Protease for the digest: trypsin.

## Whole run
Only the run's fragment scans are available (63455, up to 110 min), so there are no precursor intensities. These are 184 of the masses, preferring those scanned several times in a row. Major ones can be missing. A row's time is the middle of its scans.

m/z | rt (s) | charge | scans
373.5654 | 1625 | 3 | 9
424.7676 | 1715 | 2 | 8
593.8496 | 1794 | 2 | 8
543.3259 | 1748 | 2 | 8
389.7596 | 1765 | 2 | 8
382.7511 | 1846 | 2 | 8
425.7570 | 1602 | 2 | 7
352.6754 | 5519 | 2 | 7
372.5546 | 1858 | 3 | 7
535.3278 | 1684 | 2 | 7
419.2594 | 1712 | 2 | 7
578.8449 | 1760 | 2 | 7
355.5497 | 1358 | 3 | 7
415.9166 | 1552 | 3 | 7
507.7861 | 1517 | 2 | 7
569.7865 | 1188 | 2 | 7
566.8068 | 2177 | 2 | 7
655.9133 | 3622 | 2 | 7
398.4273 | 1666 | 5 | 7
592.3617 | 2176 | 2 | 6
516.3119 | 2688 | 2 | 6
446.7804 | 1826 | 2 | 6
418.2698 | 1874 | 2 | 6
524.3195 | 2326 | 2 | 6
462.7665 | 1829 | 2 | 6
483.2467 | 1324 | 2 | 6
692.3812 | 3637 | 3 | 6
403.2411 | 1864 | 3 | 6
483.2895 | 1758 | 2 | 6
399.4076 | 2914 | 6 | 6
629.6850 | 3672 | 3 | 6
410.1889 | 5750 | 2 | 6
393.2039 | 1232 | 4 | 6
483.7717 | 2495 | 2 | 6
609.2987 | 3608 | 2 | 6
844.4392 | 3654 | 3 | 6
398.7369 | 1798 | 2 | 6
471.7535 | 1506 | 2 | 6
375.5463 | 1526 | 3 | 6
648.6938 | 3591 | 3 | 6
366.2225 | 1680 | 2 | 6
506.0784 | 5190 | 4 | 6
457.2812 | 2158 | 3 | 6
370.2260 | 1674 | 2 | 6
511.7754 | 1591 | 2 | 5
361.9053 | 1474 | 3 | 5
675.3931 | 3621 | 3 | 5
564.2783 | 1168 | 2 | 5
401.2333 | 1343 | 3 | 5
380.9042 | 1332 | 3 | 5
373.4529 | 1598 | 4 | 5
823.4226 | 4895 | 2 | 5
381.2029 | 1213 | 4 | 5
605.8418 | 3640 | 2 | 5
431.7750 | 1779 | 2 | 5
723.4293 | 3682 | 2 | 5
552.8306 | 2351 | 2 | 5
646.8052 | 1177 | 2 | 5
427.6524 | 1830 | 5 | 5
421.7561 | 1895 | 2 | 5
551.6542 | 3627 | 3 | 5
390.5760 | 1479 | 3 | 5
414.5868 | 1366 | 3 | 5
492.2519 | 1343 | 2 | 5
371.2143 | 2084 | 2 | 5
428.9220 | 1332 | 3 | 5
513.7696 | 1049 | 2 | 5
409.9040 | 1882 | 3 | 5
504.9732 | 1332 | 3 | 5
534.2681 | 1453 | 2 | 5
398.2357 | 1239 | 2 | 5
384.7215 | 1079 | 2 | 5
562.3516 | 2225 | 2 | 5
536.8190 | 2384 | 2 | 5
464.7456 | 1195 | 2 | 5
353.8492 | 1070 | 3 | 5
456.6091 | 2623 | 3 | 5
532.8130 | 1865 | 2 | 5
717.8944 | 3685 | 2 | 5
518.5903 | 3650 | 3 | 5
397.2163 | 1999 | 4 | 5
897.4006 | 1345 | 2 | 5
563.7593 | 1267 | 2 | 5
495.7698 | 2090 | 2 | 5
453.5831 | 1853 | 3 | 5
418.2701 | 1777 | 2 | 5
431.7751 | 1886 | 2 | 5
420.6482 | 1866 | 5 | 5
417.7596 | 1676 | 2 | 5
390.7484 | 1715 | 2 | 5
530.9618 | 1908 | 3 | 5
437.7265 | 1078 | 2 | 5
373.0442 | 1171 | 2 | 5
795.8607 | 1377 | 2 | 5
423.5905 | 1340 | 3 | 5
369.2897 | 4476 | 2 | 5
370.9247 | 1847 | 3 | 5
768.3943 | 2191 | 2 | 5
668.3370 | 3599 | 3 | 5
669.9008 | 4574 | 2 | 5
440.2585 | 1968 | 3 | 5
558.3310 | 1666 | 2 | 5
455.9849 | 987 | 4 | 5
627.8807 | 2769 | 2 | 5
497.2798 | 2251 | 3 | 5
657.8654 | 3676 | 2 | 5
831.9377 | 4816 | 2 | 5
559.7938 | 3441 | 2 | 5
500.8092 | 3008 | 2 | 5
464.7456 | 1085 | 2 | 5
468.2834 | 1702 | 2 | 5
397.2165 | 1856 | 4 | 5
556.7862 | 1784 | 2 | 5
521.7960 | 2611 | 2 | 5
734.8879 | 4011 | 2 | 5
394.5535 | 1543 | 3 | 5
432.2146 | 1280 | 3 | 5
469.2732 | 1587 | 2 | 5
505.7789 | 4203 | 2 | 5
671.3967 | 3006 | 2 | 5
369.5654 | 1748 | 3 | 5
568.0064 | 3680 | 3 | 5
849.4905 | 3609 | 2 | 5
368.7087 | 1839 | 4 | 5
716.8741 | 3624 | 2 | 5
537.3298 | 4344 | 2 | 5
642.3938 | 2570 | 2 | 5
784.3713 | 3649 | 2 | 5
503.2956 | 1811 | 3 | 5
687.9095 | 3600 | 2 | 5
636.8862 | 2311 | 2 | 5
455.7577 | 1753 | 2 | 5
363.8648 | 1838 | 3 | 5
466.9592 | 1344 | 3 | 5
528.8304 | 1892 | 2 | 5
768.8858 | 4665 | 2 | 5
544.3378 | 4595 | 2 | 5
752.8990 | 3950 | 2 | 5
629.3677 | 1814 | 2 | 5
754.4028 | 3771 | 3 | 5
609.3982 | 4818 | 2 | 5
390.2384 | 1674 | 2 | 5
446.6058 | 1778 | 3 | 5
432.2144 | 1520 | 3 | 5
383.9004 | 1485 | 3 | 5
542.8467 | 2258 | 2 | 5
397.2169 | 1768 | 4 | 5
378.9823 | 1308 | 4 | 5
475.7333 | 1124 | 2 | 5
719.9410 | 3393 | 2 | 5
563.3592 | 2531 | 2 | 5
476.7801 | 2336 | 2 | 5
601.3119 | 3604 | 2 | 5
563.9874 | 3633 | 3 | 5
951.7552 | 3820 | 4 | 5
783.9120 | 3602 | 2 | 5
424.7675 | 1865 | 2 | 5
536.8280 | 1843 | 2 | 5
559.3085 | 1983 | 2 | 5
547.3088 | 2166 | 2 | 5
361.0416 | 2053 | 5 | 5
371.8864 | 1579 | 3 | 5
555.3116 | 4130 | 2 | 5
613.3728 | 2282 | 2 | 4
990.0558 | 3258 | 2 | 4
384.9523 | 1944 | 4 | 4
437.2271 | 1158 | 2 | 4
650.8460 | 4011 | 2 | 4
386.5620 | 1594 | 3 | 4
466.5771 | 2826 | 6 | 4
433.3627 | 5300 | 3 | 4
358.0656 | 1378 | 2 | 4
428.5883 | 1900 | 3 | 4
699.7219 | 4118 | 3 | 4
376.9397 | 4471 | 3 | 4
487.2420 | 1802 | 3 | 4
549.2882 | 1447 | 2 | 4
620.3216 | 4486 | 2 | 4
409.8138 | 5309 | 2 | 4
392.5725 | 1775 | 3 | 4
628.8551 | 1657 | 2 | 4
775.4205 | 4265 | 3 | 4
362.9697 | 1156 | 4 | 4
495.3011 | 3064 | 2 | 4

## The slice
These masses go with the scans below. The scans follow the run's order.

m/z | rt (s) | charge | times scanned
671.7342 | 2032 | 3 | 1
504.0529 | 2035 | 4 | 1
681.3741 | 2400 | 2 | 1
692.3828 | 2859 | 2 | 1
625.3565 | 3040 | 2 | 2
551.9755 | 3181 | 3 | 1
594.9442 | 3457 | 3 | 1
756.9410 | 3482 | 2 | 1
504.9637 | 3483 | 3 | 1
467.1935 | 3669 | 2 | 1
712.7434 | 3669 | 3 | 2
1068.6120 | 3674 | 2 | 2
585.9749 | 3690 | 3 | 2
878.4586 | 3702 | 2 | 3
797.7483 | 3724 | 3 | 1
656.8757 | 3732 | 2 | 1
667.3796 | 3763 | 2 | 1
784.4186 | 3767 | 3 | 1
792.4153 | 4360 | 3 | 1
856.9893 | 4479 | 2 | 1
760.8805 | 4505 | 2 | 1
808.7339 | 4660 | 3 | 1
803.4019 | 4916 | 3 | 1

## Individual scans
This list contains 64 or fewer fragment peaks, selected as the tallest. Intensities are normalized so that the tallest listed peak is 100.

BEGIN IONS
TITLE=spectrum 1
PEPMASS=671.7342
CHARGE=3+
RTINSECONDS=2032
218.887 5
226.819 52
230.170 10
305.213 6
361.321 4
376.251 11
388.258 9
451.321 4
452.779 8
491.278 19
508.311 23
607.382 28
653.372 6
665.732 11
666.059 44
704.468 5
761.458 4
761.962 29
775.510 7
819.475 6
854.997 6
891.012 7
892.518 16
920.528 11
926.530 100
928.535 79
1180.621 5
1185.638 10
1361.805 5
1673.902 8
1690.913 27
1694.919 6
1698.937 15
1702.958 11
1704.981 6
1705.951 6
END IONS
Potential peptides:
1. [TMTpro]-ADGK[TMTpro]EEAPK[TMTpro]R: 85%
Labelled peaks: 305.213 is intact tag, 376.251 is b(1), 388.258 is y(4)++, 452.779 is y(5)++, 491.278 is b(2), 508.311 is y(8)+++, 665.732 is prec-H2O+++, 666.059 is prec-NH3+++, 704.468 is y(3), 761.962 is y(8)++, 775.510 is y(4), 819.475 is y(9)++

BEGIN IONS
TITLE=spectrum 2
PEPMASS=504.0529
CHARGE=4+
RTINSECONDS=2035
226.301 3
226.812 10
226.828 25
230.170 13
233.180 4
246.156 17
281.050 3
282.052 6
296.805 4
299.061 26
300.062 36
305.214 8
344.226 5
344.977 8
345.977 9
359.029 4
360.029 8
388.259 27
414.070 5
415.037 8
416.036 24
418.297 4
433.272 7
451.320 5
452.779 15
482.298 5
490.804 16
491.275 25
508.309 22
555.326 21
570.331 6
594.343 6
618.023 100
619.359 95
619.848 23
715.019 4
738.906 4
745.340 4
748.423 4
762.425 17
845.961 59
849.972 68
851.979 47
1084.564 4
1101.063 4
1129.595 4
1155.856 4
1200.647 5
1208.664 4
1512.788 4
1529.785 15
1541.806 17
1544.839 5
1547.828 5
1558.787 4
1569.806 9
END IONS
Potential peptides:
1. [TMTpro]-ADGK[TMTpro]EEAPK[TMTpro]R: 45%
Labelled peaks: 305.214 is intact tag, 344.226 is y(3)-NH3++, 388.259 is y(4)++, 452.779 is y(5)++, 490.804 is b(4)++, 491.275 is b(2), 508.309 is y(8)+++, 555.326 is b(5)++, 619.848 is b(6)++

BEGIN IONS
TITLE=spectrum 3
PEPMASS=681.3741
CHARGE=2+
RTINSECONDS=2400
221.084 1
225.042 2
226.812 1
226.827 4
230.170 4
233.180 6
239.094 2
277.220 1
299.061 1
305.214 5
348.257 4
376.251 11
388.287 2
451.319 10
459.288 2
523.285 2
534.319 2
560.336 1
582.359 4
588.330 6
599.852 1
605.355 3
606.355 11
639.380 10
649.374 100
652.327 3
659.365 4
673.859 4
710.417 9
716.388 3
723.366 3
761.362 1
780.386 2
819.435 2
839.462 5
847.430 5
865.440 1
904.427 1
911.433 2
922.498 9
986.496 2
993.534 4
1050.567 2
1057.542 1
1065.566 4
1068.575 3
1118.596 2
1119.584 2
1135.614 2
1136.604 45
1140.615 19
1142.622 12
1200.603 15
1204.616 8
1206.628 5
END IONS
Potential peptides:
1. [TMTpro]-AM[Oxidation]EAGMK[TMTpro]: 99%
Labelled peaks: 305.214 is intact tag, 348.257 is a(1), 376.251 is b(1), 451.319 is y(1), 459.288 is b(2)-CH4SO, 523.285 is b(2), 582.359 is y(2), 588.330 is b(3)-CH4SO, 639.380 is y(3), 649.374 is prec-CH4SO++, 652.327 is b(3), 659.365 is b(4)-CH4SO, 710.417 is y(4), 716.388 is b(5)-CH4SO, 723.366 is b(4), 780.386 is b(5), 839.462 is y(5), 847.430 is b(6)-CH4SO, 911.433 is b(6), 922.498 is y(6)-CH4SO, 986.496 is y(6)

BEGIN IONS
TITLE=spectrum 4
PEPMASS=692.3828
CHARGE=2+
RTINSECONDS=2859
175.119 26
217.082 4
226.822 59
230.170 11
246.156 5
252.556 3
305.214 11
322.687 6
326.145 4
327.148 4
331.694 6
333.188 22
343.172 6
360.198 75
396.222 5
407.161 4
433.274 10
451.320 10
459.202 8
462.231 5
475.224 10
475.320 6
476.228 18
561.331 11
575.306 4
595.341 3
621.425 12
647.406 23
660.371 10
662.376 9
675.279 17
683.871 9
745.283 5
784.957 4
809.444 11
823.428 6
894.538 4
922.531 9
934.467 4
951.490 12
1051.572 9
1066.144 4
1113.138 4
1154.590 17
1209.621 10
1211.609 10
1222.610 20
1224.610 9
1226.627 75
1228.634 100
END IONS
Potential peptides:
1. [TMTpro]-QQTFIESAR: 99%
Labelled peaks: 175.119 is y(1), 246.156 is y(2), 305.214 is intact tag, 333.188 is y(3), 433.274 is b(1), 462.231 is y(4), 561.331 is b(2), 575.306 is y(5), 662.376 is b(3), 683.871 is prec-NH3++, 809.444 is b(4), 823.428 is y(7), 894.538 is a(5), 922.531 is b(5), 934.467 is y(8)-NH3, 951.490 is y(8), 1051.572 is b(6)

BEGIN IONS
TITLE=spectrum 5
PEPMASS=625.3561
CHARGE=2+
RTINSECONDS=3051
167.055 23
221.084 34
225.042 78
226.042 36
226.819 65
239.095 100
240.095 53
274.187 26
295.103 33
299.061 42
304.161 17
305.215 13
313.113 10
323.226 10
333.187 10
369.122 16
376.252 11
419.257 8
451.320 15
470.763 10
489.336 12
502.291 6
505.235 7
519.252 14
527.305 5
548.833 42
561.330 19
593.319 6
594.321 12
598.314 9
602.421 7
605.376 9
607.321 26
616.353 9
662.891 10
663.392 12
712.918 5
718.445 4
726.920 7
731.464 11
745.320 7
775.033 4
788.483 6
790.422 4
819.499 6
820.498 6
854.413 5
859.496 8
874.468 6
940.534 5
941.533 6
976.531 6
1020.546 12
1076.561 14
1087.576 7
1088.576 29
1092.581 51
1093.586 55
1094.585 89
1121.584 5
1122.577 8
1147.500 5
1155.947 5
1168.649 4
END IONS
Potential peptides:
1. [TMTpro]-ALLEGESAR: 90%
Labelled peaks: 305.215 is intact tag, 333.187 is y(3), 376.252 is b(1), 489.336 is b(2), 519.252 is y(5), 602.421 is b(3), 616.353 is prec-H2O++, 731.464 is b(4), 788.483 is b(5), 874.468 is y(8)

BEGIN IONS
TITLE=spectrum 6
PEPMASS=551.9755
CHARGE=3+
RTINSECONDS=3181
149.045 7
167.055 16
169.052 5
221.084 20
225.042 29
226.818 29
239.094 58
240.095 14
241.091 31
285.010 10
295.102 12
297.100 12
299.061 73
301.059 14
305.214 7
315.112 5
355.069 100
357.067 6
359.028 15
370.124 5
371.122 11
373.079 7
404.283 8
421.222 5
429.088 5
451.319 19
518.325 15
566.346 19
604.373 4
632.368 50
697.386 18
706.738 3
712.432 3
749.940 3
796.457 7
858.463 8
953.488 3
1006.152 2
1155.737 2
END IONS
Potential peptides:
1. [TMTpro]-VNNPEVMDK[TMTpro]: 99%
Labelled peaks: 305.214 is intact tag, 404.283 is b(1), 451.319 is y(1), 518.325 is b(2), 566.346 is y(2), 604.373 is a(3), 632.368 is b(3), 697.386 is y(3), 796.457 is y(4), 858.463 is b(5)

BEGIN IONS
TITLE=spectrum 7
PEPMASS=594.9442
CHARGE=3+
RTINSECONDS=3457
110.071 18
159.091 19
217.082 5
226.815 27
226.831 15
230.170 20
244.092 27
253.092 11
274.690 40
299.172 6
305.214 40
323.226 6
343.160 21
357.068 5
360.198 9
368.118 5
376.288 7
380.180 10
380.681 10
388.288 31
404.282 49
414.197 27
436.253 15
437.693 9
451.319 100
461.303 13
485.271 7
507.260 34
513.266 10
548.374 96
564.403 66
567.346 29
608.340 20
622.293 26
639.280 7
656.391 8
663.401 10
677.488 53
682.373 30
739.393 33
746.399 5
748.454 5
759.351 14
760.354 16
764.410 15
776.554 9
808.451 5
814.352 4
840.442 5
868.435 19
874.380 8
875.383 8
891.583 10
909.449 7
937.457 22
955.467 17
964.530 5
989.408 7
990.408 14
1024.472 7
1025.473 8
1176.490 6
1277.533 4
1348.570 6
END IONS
Potential peptides:
1. [TMTpro]-MATWDDHDFGQR: 99%
Labelled peaks: 110.071 is imm. H, 159.091 is imm. W, 305.214 is intact tag, 360.198 is y(3), 380.180 is y(6)++, 436.253 is b(1), 437.693 is y(7)++, 507.260 is y(4), 608.340 is b(3), 622.293 is y(5), 759.351 is y(6), 874.380 is y(7), 875.383 is y(7) isotope, 909.449 is b(5), 989.408 is y(8), 1024.472 is b(6), 1025.473 is b(6) isotope

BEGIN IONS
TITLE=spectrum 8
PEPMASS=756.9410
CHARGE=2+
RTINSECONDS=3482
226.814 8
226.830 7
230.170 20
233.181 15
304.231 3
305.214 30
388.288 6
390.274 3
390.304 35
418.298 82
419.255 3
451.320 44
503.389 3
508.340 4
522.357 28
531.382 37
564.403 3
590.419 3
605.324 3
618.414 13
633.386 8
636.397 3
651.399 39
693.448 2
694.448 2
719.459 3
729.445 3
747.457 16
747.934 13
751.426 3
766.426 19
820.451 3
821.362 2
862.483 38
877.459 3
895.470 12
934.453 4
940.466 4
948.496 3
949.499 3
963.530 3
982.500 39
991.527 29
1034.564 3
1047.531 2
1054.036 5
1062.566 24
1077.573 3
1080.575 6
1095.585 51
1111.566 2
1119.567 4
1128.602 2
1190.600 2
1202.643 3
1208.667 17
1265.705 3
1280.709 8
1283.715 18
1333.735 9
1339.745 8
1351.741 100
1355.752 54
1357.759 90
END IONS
Potential peptides:
1. [TMTpro]-ILSEDEAK[TMTpro]: 99%
Labelled peaks: 305.214 is intact tag, 390.304 is a(1), 418.298 is b(1), 451.320 is y(1), 503.389 is a(2), 522.357 is y(2), 531.382 is b(2), 590.419 is a(3), 618.414 is b(3), 633.386 is y(3)-H2O, 651.399 is y(3), 719.459 is a(4), 729.445 is b(4)-H2O, 747.457 is b(4), 747.934 is prec-H2O++, 766.426 is y(4), 862.483 is b(5), 877.459 is y(5)-H2O, 895.470 is y(5), 963.530 is a(6), 982.500 is y(6), 991.527 is b(6), 1034.564 is a(7), 1062.566 is b(7), 1077.573 is y(7)-H2O, 1095.585 is y(7)

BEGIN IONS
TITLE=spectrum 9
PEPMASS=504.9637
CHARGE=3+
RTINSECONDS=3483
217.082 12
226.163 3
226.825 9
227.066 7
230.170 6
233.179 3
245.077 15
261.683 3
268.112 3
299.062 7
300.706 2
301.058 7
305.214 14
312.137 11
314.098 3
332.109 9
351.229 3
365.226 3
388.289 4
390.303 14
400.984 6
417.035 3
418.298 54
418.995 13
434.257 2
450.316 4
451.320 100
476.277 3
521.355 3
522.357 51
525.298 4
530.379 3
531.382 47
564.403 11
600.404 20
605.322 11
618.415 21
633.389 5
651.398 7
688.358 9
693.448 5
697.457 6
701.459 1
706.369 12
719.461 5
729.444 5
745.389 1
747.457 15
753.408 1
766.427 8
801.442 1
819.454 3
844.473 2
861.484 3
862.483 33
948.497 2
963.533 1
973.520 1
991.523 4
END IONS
Same neutral mass as scan 8, at another charge and at about the same time. Recurring here: that scan's b(3), b(4), b(5), b(6), y(1), y(2), y(3) and y(4).
Potential peptides:
1. [TMTpro]-ILSEDEAK[TMTpro]: 99%
Labelled peaks: 217.082 is int SE, 226.163 is y(1)++, 227.066 is int ED-H2O, 245.077 is int ED, 261.683 is y(2)++, 305.214 is intact tag, 314.098 is int SED-H2O, 332.109 is int SED, 390.303 is a(1), 418.298 is b(1), 451.320 is y(1), 522.357 is y(2), 531.382 is b(2), 600.404 is b(3)-H2O, 618.415 is b(3), 633.389 is y(3)-H2O, 651.398 is y(3), 719.461 is a(4), 729.444 is b(4)-H2O, 747.457 is b(4), 766.427 is y(4), 844.473 is b(5)-H2O, 862.483 is b(5), 963.533 is a(6), 973.520 is b(6)-H2O, 991.523 is b(6)

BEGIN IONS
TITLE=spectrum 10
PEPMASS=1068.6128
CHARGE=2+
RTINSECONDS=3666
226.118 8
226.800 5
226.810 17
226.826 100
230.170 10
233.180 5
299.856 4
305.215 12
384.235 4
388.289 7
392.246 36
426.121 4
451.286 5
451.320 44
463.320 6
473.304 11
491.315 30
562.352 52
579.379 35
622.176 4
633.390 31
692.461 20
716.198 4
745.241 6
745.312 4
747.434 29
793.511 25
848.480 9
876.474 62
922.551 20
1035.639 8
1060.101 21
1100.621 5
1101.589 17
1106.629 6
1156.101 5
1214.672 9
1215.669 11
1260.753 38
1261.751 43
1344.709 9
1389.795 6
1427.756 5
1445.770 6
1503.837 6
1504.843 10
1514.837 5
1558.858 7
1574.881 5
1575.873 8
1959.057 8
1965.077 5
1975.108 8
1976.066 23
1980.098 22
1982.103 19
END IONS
Potential peptides:
1. [TMTpro]-SVAANEPQIETLQK[TMTpro]: 99%
Labelled peaks: 226.118 is int PQ, 305.215 is intact tag, 392.246 is b(1), 451.320 is y(1), 463.320 is a(2), 473.304 is b(2)-H2O, 491.315 is b(2), 562.352 is b(3), 579.379 is y(2), 633.390 is b(4), 692.461 is y(3), 747.434 is b(5), 793.511 is y(4), 848.480 is a(6), 876.474 is b(6), 922.551 is y(5), 1035.639 is y(6), 1060.101 is prec-NH3++, 1101.589 is b(8), 1214.672 is b(9), 1215.669 is b(9) isotope, 1260.753 is y(8), 1261.751 is y(8) isotope, 1389.795 is y(9), 1503.837 is y(10), 1504.843 is y(10) isotope, 1574.881 is y(11), 1575.873 is y(11) isotope

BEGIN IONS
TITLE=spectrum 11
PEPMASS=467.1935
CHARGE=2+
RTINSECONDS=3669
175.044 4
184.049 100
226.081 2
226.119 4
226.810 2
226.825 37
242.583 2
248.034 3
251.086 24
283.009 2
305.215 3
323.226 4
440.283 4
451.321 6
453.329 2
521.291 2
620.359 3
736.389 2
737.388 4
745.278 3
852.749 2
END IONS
Potential peptides: unknown

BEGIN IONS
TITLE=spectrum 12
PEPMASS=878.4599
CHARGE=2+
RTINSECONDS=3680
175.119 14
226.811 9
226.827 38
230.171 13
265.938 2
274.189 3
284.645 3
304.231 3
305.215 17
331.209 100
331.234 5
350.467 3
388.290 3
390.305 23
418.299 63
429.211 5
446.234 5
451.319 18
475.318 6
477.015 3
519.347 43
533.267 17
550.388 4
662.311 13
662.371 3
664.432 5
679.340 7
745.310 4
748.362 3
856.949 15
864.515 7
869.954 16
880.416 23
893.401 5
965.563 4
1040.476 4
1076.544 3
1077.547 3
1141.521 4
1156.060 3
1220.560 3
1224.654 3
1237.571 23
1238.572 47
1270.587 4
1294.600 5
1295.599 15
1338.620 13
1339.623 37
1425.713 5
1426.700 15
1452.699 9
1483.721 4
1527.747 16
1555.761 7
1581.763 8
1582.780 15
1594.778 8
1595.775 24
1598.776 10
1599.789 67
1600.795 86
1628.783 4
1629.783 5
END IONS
Potential peptides:
1. [TMTpro]-ITPTFTEESDGVR: 99%
Labelled peaks: 175.119 is y(1), 274.189 is y(2), 305.215 is intact tag, 331.209 is y(3), 390.305 is a(1), 418.299 is b(1), 429.211 is y(4)-NH3, 446.234 is y(4), 519.347 is b(2), 533.267 is y(5), 662.311 is y(6), 864.515 is b(5), 869.954 is prec-NH3++, 965.563 is b(6), 1237.571 is y(11), 1338.620 is y(12), 1425.713 is b(10)

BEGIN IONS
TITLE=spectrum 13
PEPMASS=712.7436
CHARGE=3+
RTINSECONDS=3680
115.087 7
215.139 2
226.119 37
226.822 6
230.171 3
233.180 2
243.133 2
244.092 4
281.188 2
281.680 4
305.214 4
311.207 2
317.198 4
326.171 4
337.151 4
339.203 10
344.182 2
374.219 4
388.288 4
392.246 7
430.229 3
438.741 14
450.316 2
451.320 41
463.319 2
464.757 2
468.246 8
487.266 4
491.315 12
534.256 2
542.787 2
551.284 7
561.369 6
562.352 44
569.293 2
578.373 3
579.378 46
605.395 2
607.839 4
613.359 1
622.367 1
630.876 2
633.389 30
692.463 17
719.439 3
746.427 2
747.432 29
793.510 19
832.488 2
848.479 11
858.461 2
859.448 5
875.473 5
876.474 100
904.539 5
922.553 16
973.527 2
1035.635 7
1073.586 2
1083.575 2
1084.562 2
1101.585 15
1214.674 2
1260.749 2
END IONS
The same neutral mass as scan 10, in a different charge state and at about the same time. Recurring here: that scan's b(9), y(1), y(2), y(3), y(4), y(5), y(6) and y(8).
Potential peptides:
1. [TMTpro]-SVAANEPQIETLQK[TMTpro]: 99%
Labelled peaks: 215.139 is int TL, 226.119 is int PQ, 243.133 is int IE, 244.092 is int NE, 281.680 is y(2)-NH3++, 305.214 is intact tag, 326.171 is int IET-H2O, 339.203 is int PQI, 344.182 is int IET, 392.246 is b(1), 451.320 is y(1), 463.319 is a(2), 468.246 is int EPQI, 491.315 is b(2), 561.369 is y(2)-H2O, 562.352 is b(3), 569.293 is int PQIET, 579.378 is y(2), 605.395 is a(4), 622.367 is y(8)-NH3++, 630.876 is y(8)++, 633.389 is b(4), 692.463 is y(3), 719.439 is a(5), 747.432 is b(5), 793.510 is y(4), 848.479 is a(6), 858.461 is b(6)-H2O, 859.448 is b(6)-NH3, 876.474 is b(6), 904.539 is y(5)-H2O, 922.553 is y(5), 973.527 is b(7), 1035.635 is y(6), 1073.586 is a(8), 1083.575 is b(8)-H2O, 1084.562 is b(8)-NH3, 1101.585 is b(8), 1214.674 is b(9), 1260.749 is y(8)

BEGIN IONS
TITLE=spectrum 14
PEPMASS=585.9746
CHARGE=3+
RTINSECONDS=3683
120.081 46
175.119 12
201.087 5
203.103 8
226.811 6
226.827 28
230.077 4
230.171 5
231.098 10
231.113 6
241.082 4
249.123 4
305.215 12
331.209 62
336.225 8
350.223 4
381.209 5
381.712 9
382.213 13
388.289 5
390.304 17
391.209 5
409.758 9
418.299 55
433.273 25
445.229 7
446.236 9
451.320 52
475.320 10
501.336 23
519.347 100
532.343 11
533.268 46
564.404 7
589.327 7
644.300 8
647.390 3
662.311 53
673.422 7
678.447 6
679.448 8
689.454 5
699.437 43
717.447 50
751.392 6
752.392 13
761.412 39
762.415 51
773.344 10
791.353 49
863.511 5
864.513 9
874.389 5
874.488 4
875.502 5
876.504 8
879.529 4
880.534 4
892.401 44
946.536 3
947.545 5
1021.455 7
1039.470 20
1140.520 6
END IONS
Same neutral mass as scan 12, at another charge and at about the same time. The peaks in common include scan 12's b(1), b(2), b(5), y(1), y(3), y(4), y(5) and y(6).
Potential peptides:
1. [TMTpro]-ITPTFTEESDGVR: 99%
Labelled peaks: 120.081 is imm. F, 175.119 is y(1), 203.103 is int TE-CO, 231.098 is int TE, 231.113 is int TF-H2O, 249.123 is int TF, 305.215 is intact tag, 331.209 is y(3), 390.304 is a(1), 418.299 is b(1), 446.236 is y(4), 501.336 is b(2)-H2O, 519.347 is b(2), 533.268 is y(5), 644.300 is y(6)-H2O, 662.311 is y(6), 689.454 is a(4), 699.437 is b(4)-H2O, 717.447 is b(4), 773.344 is y(7)-H2O, 791.353 is y(7), 864.513 is b(5), 874.389 is y(8)-H2O, 892.401 is y(8), 947.545 is b(6)-H2O, 1021.455 is y(9)-H2O, 1039.470 is y(9), 1140.520 is y(10)

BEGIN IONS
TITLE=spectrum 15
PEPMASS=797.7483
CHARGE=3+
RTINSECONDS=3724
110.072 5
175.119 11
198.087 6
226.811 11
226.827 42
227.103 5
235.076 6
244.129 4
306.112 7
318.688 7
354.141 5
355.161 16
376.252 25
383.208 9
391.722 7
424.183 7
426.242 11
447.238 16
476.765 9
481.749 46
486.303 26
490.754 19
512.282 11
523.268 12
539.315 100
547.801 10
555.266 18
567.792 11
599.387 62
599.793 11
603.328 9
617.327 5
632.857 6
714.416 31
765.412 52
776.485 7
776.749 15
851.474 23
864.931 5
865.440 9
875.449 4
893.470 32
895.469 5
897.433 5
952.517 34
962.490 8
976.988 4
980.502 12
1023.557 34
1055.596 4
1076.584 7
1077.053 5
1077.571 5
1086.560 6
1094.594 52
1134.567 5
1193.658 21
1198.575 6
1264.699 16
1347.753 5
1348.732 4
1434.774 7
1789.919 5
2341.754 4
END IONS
Potential peptides:
1. [TMTpro]-AYPEQSM[Oxidation]AVAATHDLPTLR: 99%
Labelled peaks: 110.072 is imm. H, 175.119 is y(1), 227.103 is int PE, 235.076 is int SM[Oxidation], 244.129 is int AAT, 306.112 is int SM[Oxidation]A, 354.141 is int THD, 355.161 is int PEQ, 376.252 is b(1), 426.242 is y(7)++, 476.765 is y(8)++, 486.303 is y(4), 512.282 is y(9)++, 539.315 is b(2), 547.801 is y(10)++, 599.387 is y(5), 632.857 is y(12)++, 714.416 is y(6), 765.412 is b(4), 851.474 is y(7), 893.470 is b(5), 952.517 is y(8), 962.490 is b(6)-H2O, 980.502 is b(6), 1023.557 is y(9), 1076.584 is y(10)-H2O, 1077.571 is y(10)-NH3, 1094.594 is y(10), 1193.658 is y(11), 1198.575 is b(8), 1264.699 is y(12), 1434.774 is y(14)-CH4SO

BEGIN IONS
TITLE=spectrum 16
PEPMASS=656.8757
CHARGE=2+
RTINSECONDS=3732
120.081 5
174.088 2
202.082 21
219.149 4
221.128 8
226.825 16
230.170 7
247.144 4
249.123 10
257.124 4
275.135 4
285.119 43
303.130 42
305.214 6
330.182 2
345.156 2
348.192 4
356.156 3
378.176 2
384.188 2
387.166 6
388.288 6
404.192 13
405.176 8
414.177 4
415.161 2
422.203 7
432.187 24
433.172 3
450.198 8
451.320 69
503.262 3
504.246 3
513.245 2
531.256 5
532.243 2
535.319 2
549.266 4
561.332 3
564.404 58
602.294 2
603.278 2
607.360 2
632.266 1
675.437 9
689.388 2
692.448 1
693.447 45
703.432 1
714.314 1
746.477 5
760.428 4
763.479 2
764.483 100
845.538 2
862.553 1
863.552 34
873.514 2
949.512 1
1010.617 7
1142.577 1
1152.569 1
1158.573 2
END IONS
Potential peptides:
1. SNTFVAELK[TMTpro]: 99%
Labelled peaks: 120.081 is imm. F, 174.088 is a(2), 202.082 is b(2), 219.149 is int FV-CO, 221.128 is int TF-CO, 247.144 is int FV, 249.123 is int TF, 275.135 is a(3), 285.119 is b(3)-H2O, 303.130 is b(3), 305.214 is intact tag, 330.182 is int TFV-H2O, 348.192 is int TFV, 422.203 is a(4), 432.187 is b(4)-H2O, 433.172 is b(4)-NH3, 450.198 is b(4), 451.320 is y(1), 531.256 is b(5)-H2O, 532.243 is b(5)-NH3, 549.266 is b(5), 564.404 is y(2), 602.294 is b(6)-H2O, 603.278 is b(6)-NH3, 675.437 is y(3)-H2O, 693.447 is y(3), 746.477 is y(4)-H2O, 764.483 is y(4), 845.538 is y(5)-H2O, 863.552 is y(5), 1010.617 is y(6)

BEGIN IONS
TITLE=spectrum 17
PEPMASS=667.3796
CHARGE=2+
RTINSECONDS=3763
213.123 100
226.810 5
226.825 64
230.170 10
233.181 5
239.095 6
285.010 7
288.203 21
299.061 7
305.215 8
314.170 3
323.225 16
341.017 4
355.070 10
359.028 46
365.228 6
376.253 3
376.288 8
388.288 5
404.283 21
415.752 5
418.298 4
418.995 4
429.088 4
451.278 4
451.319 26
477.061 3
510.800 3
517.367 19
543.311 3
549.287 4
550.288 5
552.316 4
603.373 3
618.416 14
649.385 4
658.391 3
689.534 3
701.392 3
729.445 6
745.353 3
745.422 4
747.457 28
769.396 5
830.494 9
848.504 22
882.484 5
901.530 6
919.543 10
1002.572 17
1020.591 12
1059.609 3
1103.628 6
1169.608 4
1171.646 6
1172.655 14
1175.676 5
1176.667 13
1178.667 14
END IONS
Potential peptides:
1. [TMTpro]-VLTETATTPP: 99%
Labelled peaks: 213.123 is y(2), 305.215 is intact tag, 314.170 is y(3), 376.288 is a(1), 404.283 is b(1), 517.367 is b(2), 618.416 is b(3), 729.445 is b(4)-H2O, 747.457 is b(4), 830.494 is b(5)-H2O, 848.504 is b(5), 901.530 is b(6)-H2O, 919.543 is b(6), 1002.572 is b(7)-H2O, 1020.591 is b(7), 1103.628 is b(8)-H2O

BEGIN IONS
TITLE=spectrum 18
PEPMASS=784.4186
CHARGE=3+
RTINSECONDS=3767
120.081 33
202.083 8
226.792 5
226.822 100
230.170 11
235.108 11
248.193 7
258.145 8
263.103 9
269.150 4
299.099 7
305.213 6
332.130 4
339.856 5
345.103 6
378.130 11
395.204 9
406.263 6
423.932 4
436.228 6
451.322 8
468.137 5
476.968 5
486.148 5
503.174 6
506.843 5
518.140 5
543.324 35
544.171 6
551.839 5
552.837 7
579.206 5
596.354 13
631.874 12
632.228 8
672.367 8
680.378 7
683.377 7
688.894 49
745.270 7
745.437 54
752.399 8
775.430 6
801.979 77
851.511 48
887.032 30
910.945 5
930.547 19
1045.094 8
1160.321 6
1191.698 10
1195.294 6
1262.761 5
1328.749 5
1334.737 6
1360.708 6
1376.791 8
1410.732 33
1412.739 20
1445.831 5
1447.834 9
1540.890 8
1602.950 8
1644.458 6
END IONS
Potential peptides:
1. FDDNSAVLINASK[TMTpro]EPIGTR: 99%
Labelled peaks: 120.081 is imm. F, 202.083 is int NS, 235.108 is a(2), 258.145 is int SAV, 263.103 is b(2), 305.213 is intact tag, 345.103 is int DDN, 378.130 is b(3), 543.324 is y(5), 552.837 is y(7)++, 579.206 is b(5), 596.354 is y(8)++, 631.874 is y(9)++, 632.228 is b(6)-H2O, 672.367 is y(6), 680.378 is y(10)-NH3++, 688.894 is y(10)++, 745.437 is y(11)++, 801.979 is y(12)++, 851.511 is y(13)++, 887.032 is y(14)++, 930.547 is y(15)++, 1191.698 is y(8), 1376.791 is y(10), 1602.950 is y(12)

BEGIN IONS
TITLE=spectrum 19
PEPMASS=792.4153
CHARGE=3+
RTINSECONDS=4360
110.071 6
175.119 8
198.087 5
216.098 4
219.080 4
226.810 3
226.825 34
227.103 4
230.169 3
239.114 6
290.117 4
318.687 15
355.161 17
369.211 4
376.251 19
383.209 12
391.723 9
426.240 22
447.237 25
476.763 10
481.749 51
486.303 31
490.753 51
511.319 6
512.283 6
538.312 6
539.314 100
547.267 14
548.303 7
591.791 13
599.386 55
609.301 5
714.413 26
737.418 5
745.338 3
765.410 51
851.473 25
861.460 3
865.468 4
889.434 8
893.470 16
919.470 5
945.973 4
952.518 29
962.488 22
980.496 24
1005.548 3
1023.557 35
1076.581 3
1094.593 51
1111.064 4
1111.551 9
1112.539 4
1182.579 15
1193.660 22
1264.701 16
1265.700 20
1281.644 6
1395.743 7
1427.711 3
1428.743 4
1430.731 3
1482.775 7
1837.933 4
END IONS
Relative to scan 15, the neutral mass is about 16.00 Da lighter. Shared peaks include scan 15's y(7)++, y(8), y(8)++, y(9), y(9)++, y(10), y(11) and y(12). Shifted by that mass: scan 15's b(8) to 1182.579.
Potential peptides:
1. [TMTpro]-AYPEQSMAVAATHDLPTLR: 99%
Labelled peaks: 110.071 is imm. H, 175.119 is y(1), 198.087 is int QS-H2O, 216.098 is int QS, 219.080 is int SM, 227.103 is int PE, 239.114 is int TH, 290.117 is int SMA, 355.161 is int PEQ, 376.251 is b(1), 426.240 is y(7)++, 476.763 is y(8)++, 486.303 is y(4), 511.319 is a(2), 512.283 is y(9)++, 539.314 is b(2), 599.386 is y(5), 714.413 is y(6), 737.418 is a(4), 765.410 is b(4), 851.473 is y(7), 865.468 is a(5), 893.470 is b(5), 952.518 is y(8), 962.488 is b(6)-H2O, 980.496 is b(6), 1005.548 is y(9)-H2O, 1023.557 is y(9), 1076.581 is y(10)-H2O, 1094.593 is y(10), 1182.579 is b(8), 1193.660 is y(11), 1264.701 is y(12), 1265.700 is y(12) isotope, 1281.644 is b(9), 1395.743 is y(13), 1482.775 is y(14)

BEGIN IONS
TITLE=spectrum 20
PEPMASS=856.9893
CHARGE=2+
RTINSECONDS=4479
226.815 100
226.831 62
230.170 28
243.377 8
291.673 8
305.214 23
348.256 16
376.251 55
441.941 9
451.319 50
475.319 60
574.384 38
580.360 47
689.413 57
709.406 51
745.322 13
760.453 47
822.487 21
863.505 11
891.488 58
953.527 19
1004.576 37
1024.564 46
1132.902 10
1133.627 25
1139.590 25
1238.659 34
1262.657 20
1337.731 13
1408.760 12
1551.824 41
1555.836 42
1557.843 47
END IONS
Potential peptides:
1. [TMTpro]-AVVDAMIEEK[TMTpro]: 99%
Labelled peaks: 305.214 is intact tag, 348.256 is a(1), 376.251 is b(1), 451.319 is y(1), 475.319 is b(2), 574.384 is b(3), 580.360 is y(2), 689.413 is b(4), 709.406 is y(3), 760.453 is b(5), 822.487 is y(4), 891.488 is b(6), 953.527 is y(5), 1004.576 is b(7), 1024.564 is y(6), 1133.627 is b(8), 1139.590 is y(7), 1238.659 is y(8), 1262.657 is b(9), 1337.731 is y(9)

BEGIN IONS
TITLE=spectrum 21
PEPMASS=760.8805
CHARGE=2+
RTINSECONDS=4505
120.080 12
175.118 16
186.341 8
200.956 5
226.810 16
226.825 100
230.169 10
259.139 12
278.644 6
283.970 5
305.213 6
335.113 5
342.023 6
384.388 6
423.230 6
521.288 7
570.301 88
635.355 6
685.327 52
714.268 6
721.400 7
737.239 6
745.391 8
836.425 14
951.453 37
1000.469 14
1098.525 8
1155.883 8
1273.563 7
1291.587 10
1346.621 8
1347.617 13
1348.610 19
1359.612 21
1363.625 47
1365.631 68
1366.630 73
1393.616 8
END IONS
Potential peptides:
1. [TMTpro]-SESLDDFFTR: 99%
Labelled peaks: 120.080 is imm. F, 175.118 is y(1), 259.139 is y(2)-NH3, 305.213 is intact tag, 423.230 is y(3), 521.288 is b(2), 570.301 is y(4), 685.327 is y(5), 721.400 is b(4), 836.425 is b(5), 951.453 is b(6), 1000.469 is y(8), 1098.525 is b(7), 1346.621 is b(9)

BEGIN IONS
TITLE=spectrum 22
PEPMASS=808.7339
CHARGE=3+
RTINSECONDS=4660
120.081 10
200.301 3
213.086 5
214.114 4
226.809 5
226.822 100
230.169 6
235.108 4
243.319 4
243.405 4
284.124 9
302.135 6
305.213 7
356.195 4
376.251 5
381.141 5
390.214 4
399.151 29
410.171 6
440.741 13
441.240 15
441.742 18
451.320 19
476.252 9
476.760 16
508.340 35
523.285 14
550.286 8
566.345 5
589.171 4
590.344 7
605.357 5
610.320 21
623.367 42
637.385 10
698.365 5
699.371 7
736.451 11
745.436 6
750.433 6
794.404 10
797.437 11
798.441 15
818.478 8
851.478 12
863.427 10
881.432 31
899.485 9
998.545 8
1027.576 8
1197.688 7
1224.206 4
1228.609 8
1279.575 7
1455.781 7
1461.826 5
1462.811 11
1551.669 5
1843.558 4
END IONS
Potential peptides:
1. [TMTpro]-AM[Oxidation]SPSSPDADFFDIDGK[TMTpro]: 99%
Labelled peaks: 120.081 is imm. F, 284.124 is int PDA, 305.213 is intact tag, 376.251 is b(1), 399.151 is int PDAD, 410.171 is int DFF, 451.320 is y(1), 508.340 is y(2), 523.285 is b(2), 605.357 is y(3)-H2O, 610.320 is b(3), 623.367 is y(3), 736.451 is y(4), 794.404 is b(5), 851.478 is y(5), 863.427 is b(6)-H2O, 881.432 is b(6), 998.545 is y(6), 1279.575 is b(10)

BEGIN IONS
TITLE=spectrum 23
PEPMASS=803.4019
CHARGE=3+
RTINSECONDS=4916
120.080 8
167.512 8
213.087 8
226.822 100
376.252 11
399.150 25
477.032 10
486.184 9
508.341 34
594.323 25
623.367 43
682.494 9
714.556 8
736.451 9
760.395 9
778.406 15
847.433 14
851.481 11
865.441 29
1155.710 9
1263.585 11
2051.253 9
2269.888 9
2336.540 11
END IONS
Relative to scan 22, this peptide measures about 16.00 Da lighter. The peaks in common include that scan's b(1), y(2), y(3), y(4) and y(5). Moved by the same mass: scan 22's b(3) to 594.323, b(5) to 778.406, b(6) to 865.441, b(10) to 1263.585.
Potential peptides:
1. [TMTpro]-AMSPSSPDADFFDIDGK[TMTpro]: 99%
Labelled peaks: 120.080 is imm. F, 213.087 is int PD, 376.252 is b(1), 399.150 is int PDAD, 508.341 is y(2), 594.323 is b(3), 623.367 is y(3), 736.451 is y(4), 760.395 is b(5)-H2O, 778.406 is b(5), 847.433 is b(6)-H2O, 851.481 is y(5), 865.441 is b(6), 1263.585 is b(10)

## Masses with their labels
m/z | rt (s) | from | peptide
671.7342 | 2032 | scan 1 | [TMTpro]-ADGK[TMTpro]EEAPK[TMTpro]R
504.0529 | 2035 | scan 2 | [TMTpro]-ADGK[TMTpro]EEAPK[TMTpro]R (only a guess)
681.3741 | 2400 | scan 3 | [TMTpro]-AM[Oxidation]EAGMK[TMTpro]
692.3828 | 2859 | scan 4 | [TMTpro]-QQTFIESAR
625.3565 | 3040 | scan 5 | [TMTpro]-ALLEGESAR
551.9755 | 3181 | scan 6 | [TMTpro]-VNNPEVMDK[TMTpro]
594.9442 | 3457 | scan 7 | [TMTpro]-MATWDDHDFGQR
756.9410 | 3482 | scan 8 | [TMTpro]-ILSEDEAK[TMTpro]
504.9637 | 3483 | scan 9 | [TMTpro]-ILSEDEAK[TMTpro]
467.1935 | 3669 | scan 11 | not assigned
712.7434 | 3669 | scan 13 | [TMTpro]-SVAANEPQIETLQK[TMTpro]
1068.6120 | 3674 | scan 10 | [TMTpro]-SVAANEPQIETLQK[TMTpro]
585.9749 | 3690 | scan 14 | [TMTpro]-ITPTFTEESDGVR
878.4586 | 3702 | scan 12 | [TMTpro]-ITPTFTEESDGVR
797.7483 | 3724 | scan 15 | [TMTpro]-AYPEQSM[Oxidation]AVAATHDLPTLR
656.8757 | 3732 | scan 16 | SNTFVAELK[TMTpro]
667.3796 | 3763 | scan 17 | [TMTpro]-VLTETATTPP
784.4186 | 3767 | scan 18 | FDDNSAVLINASK[TMTpro]EPIGTR
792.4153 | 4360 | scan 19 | [TMTpro]-AYPEQSMAVAATHDLPTLR
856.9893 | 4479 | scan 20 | [TMTpro]-AVVDAMIEEK[TMTpro]
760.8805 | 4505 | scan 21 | [TMTpro]-SESLDDFFTR
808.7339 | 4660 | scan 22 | [TMTpro]-AM[Oxidation]SPSSPDADFFDIDGK[TMTpro]
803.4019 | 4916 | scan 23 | [TMTpro]-AMSPSSPDADFFDIDGK[TMTpro]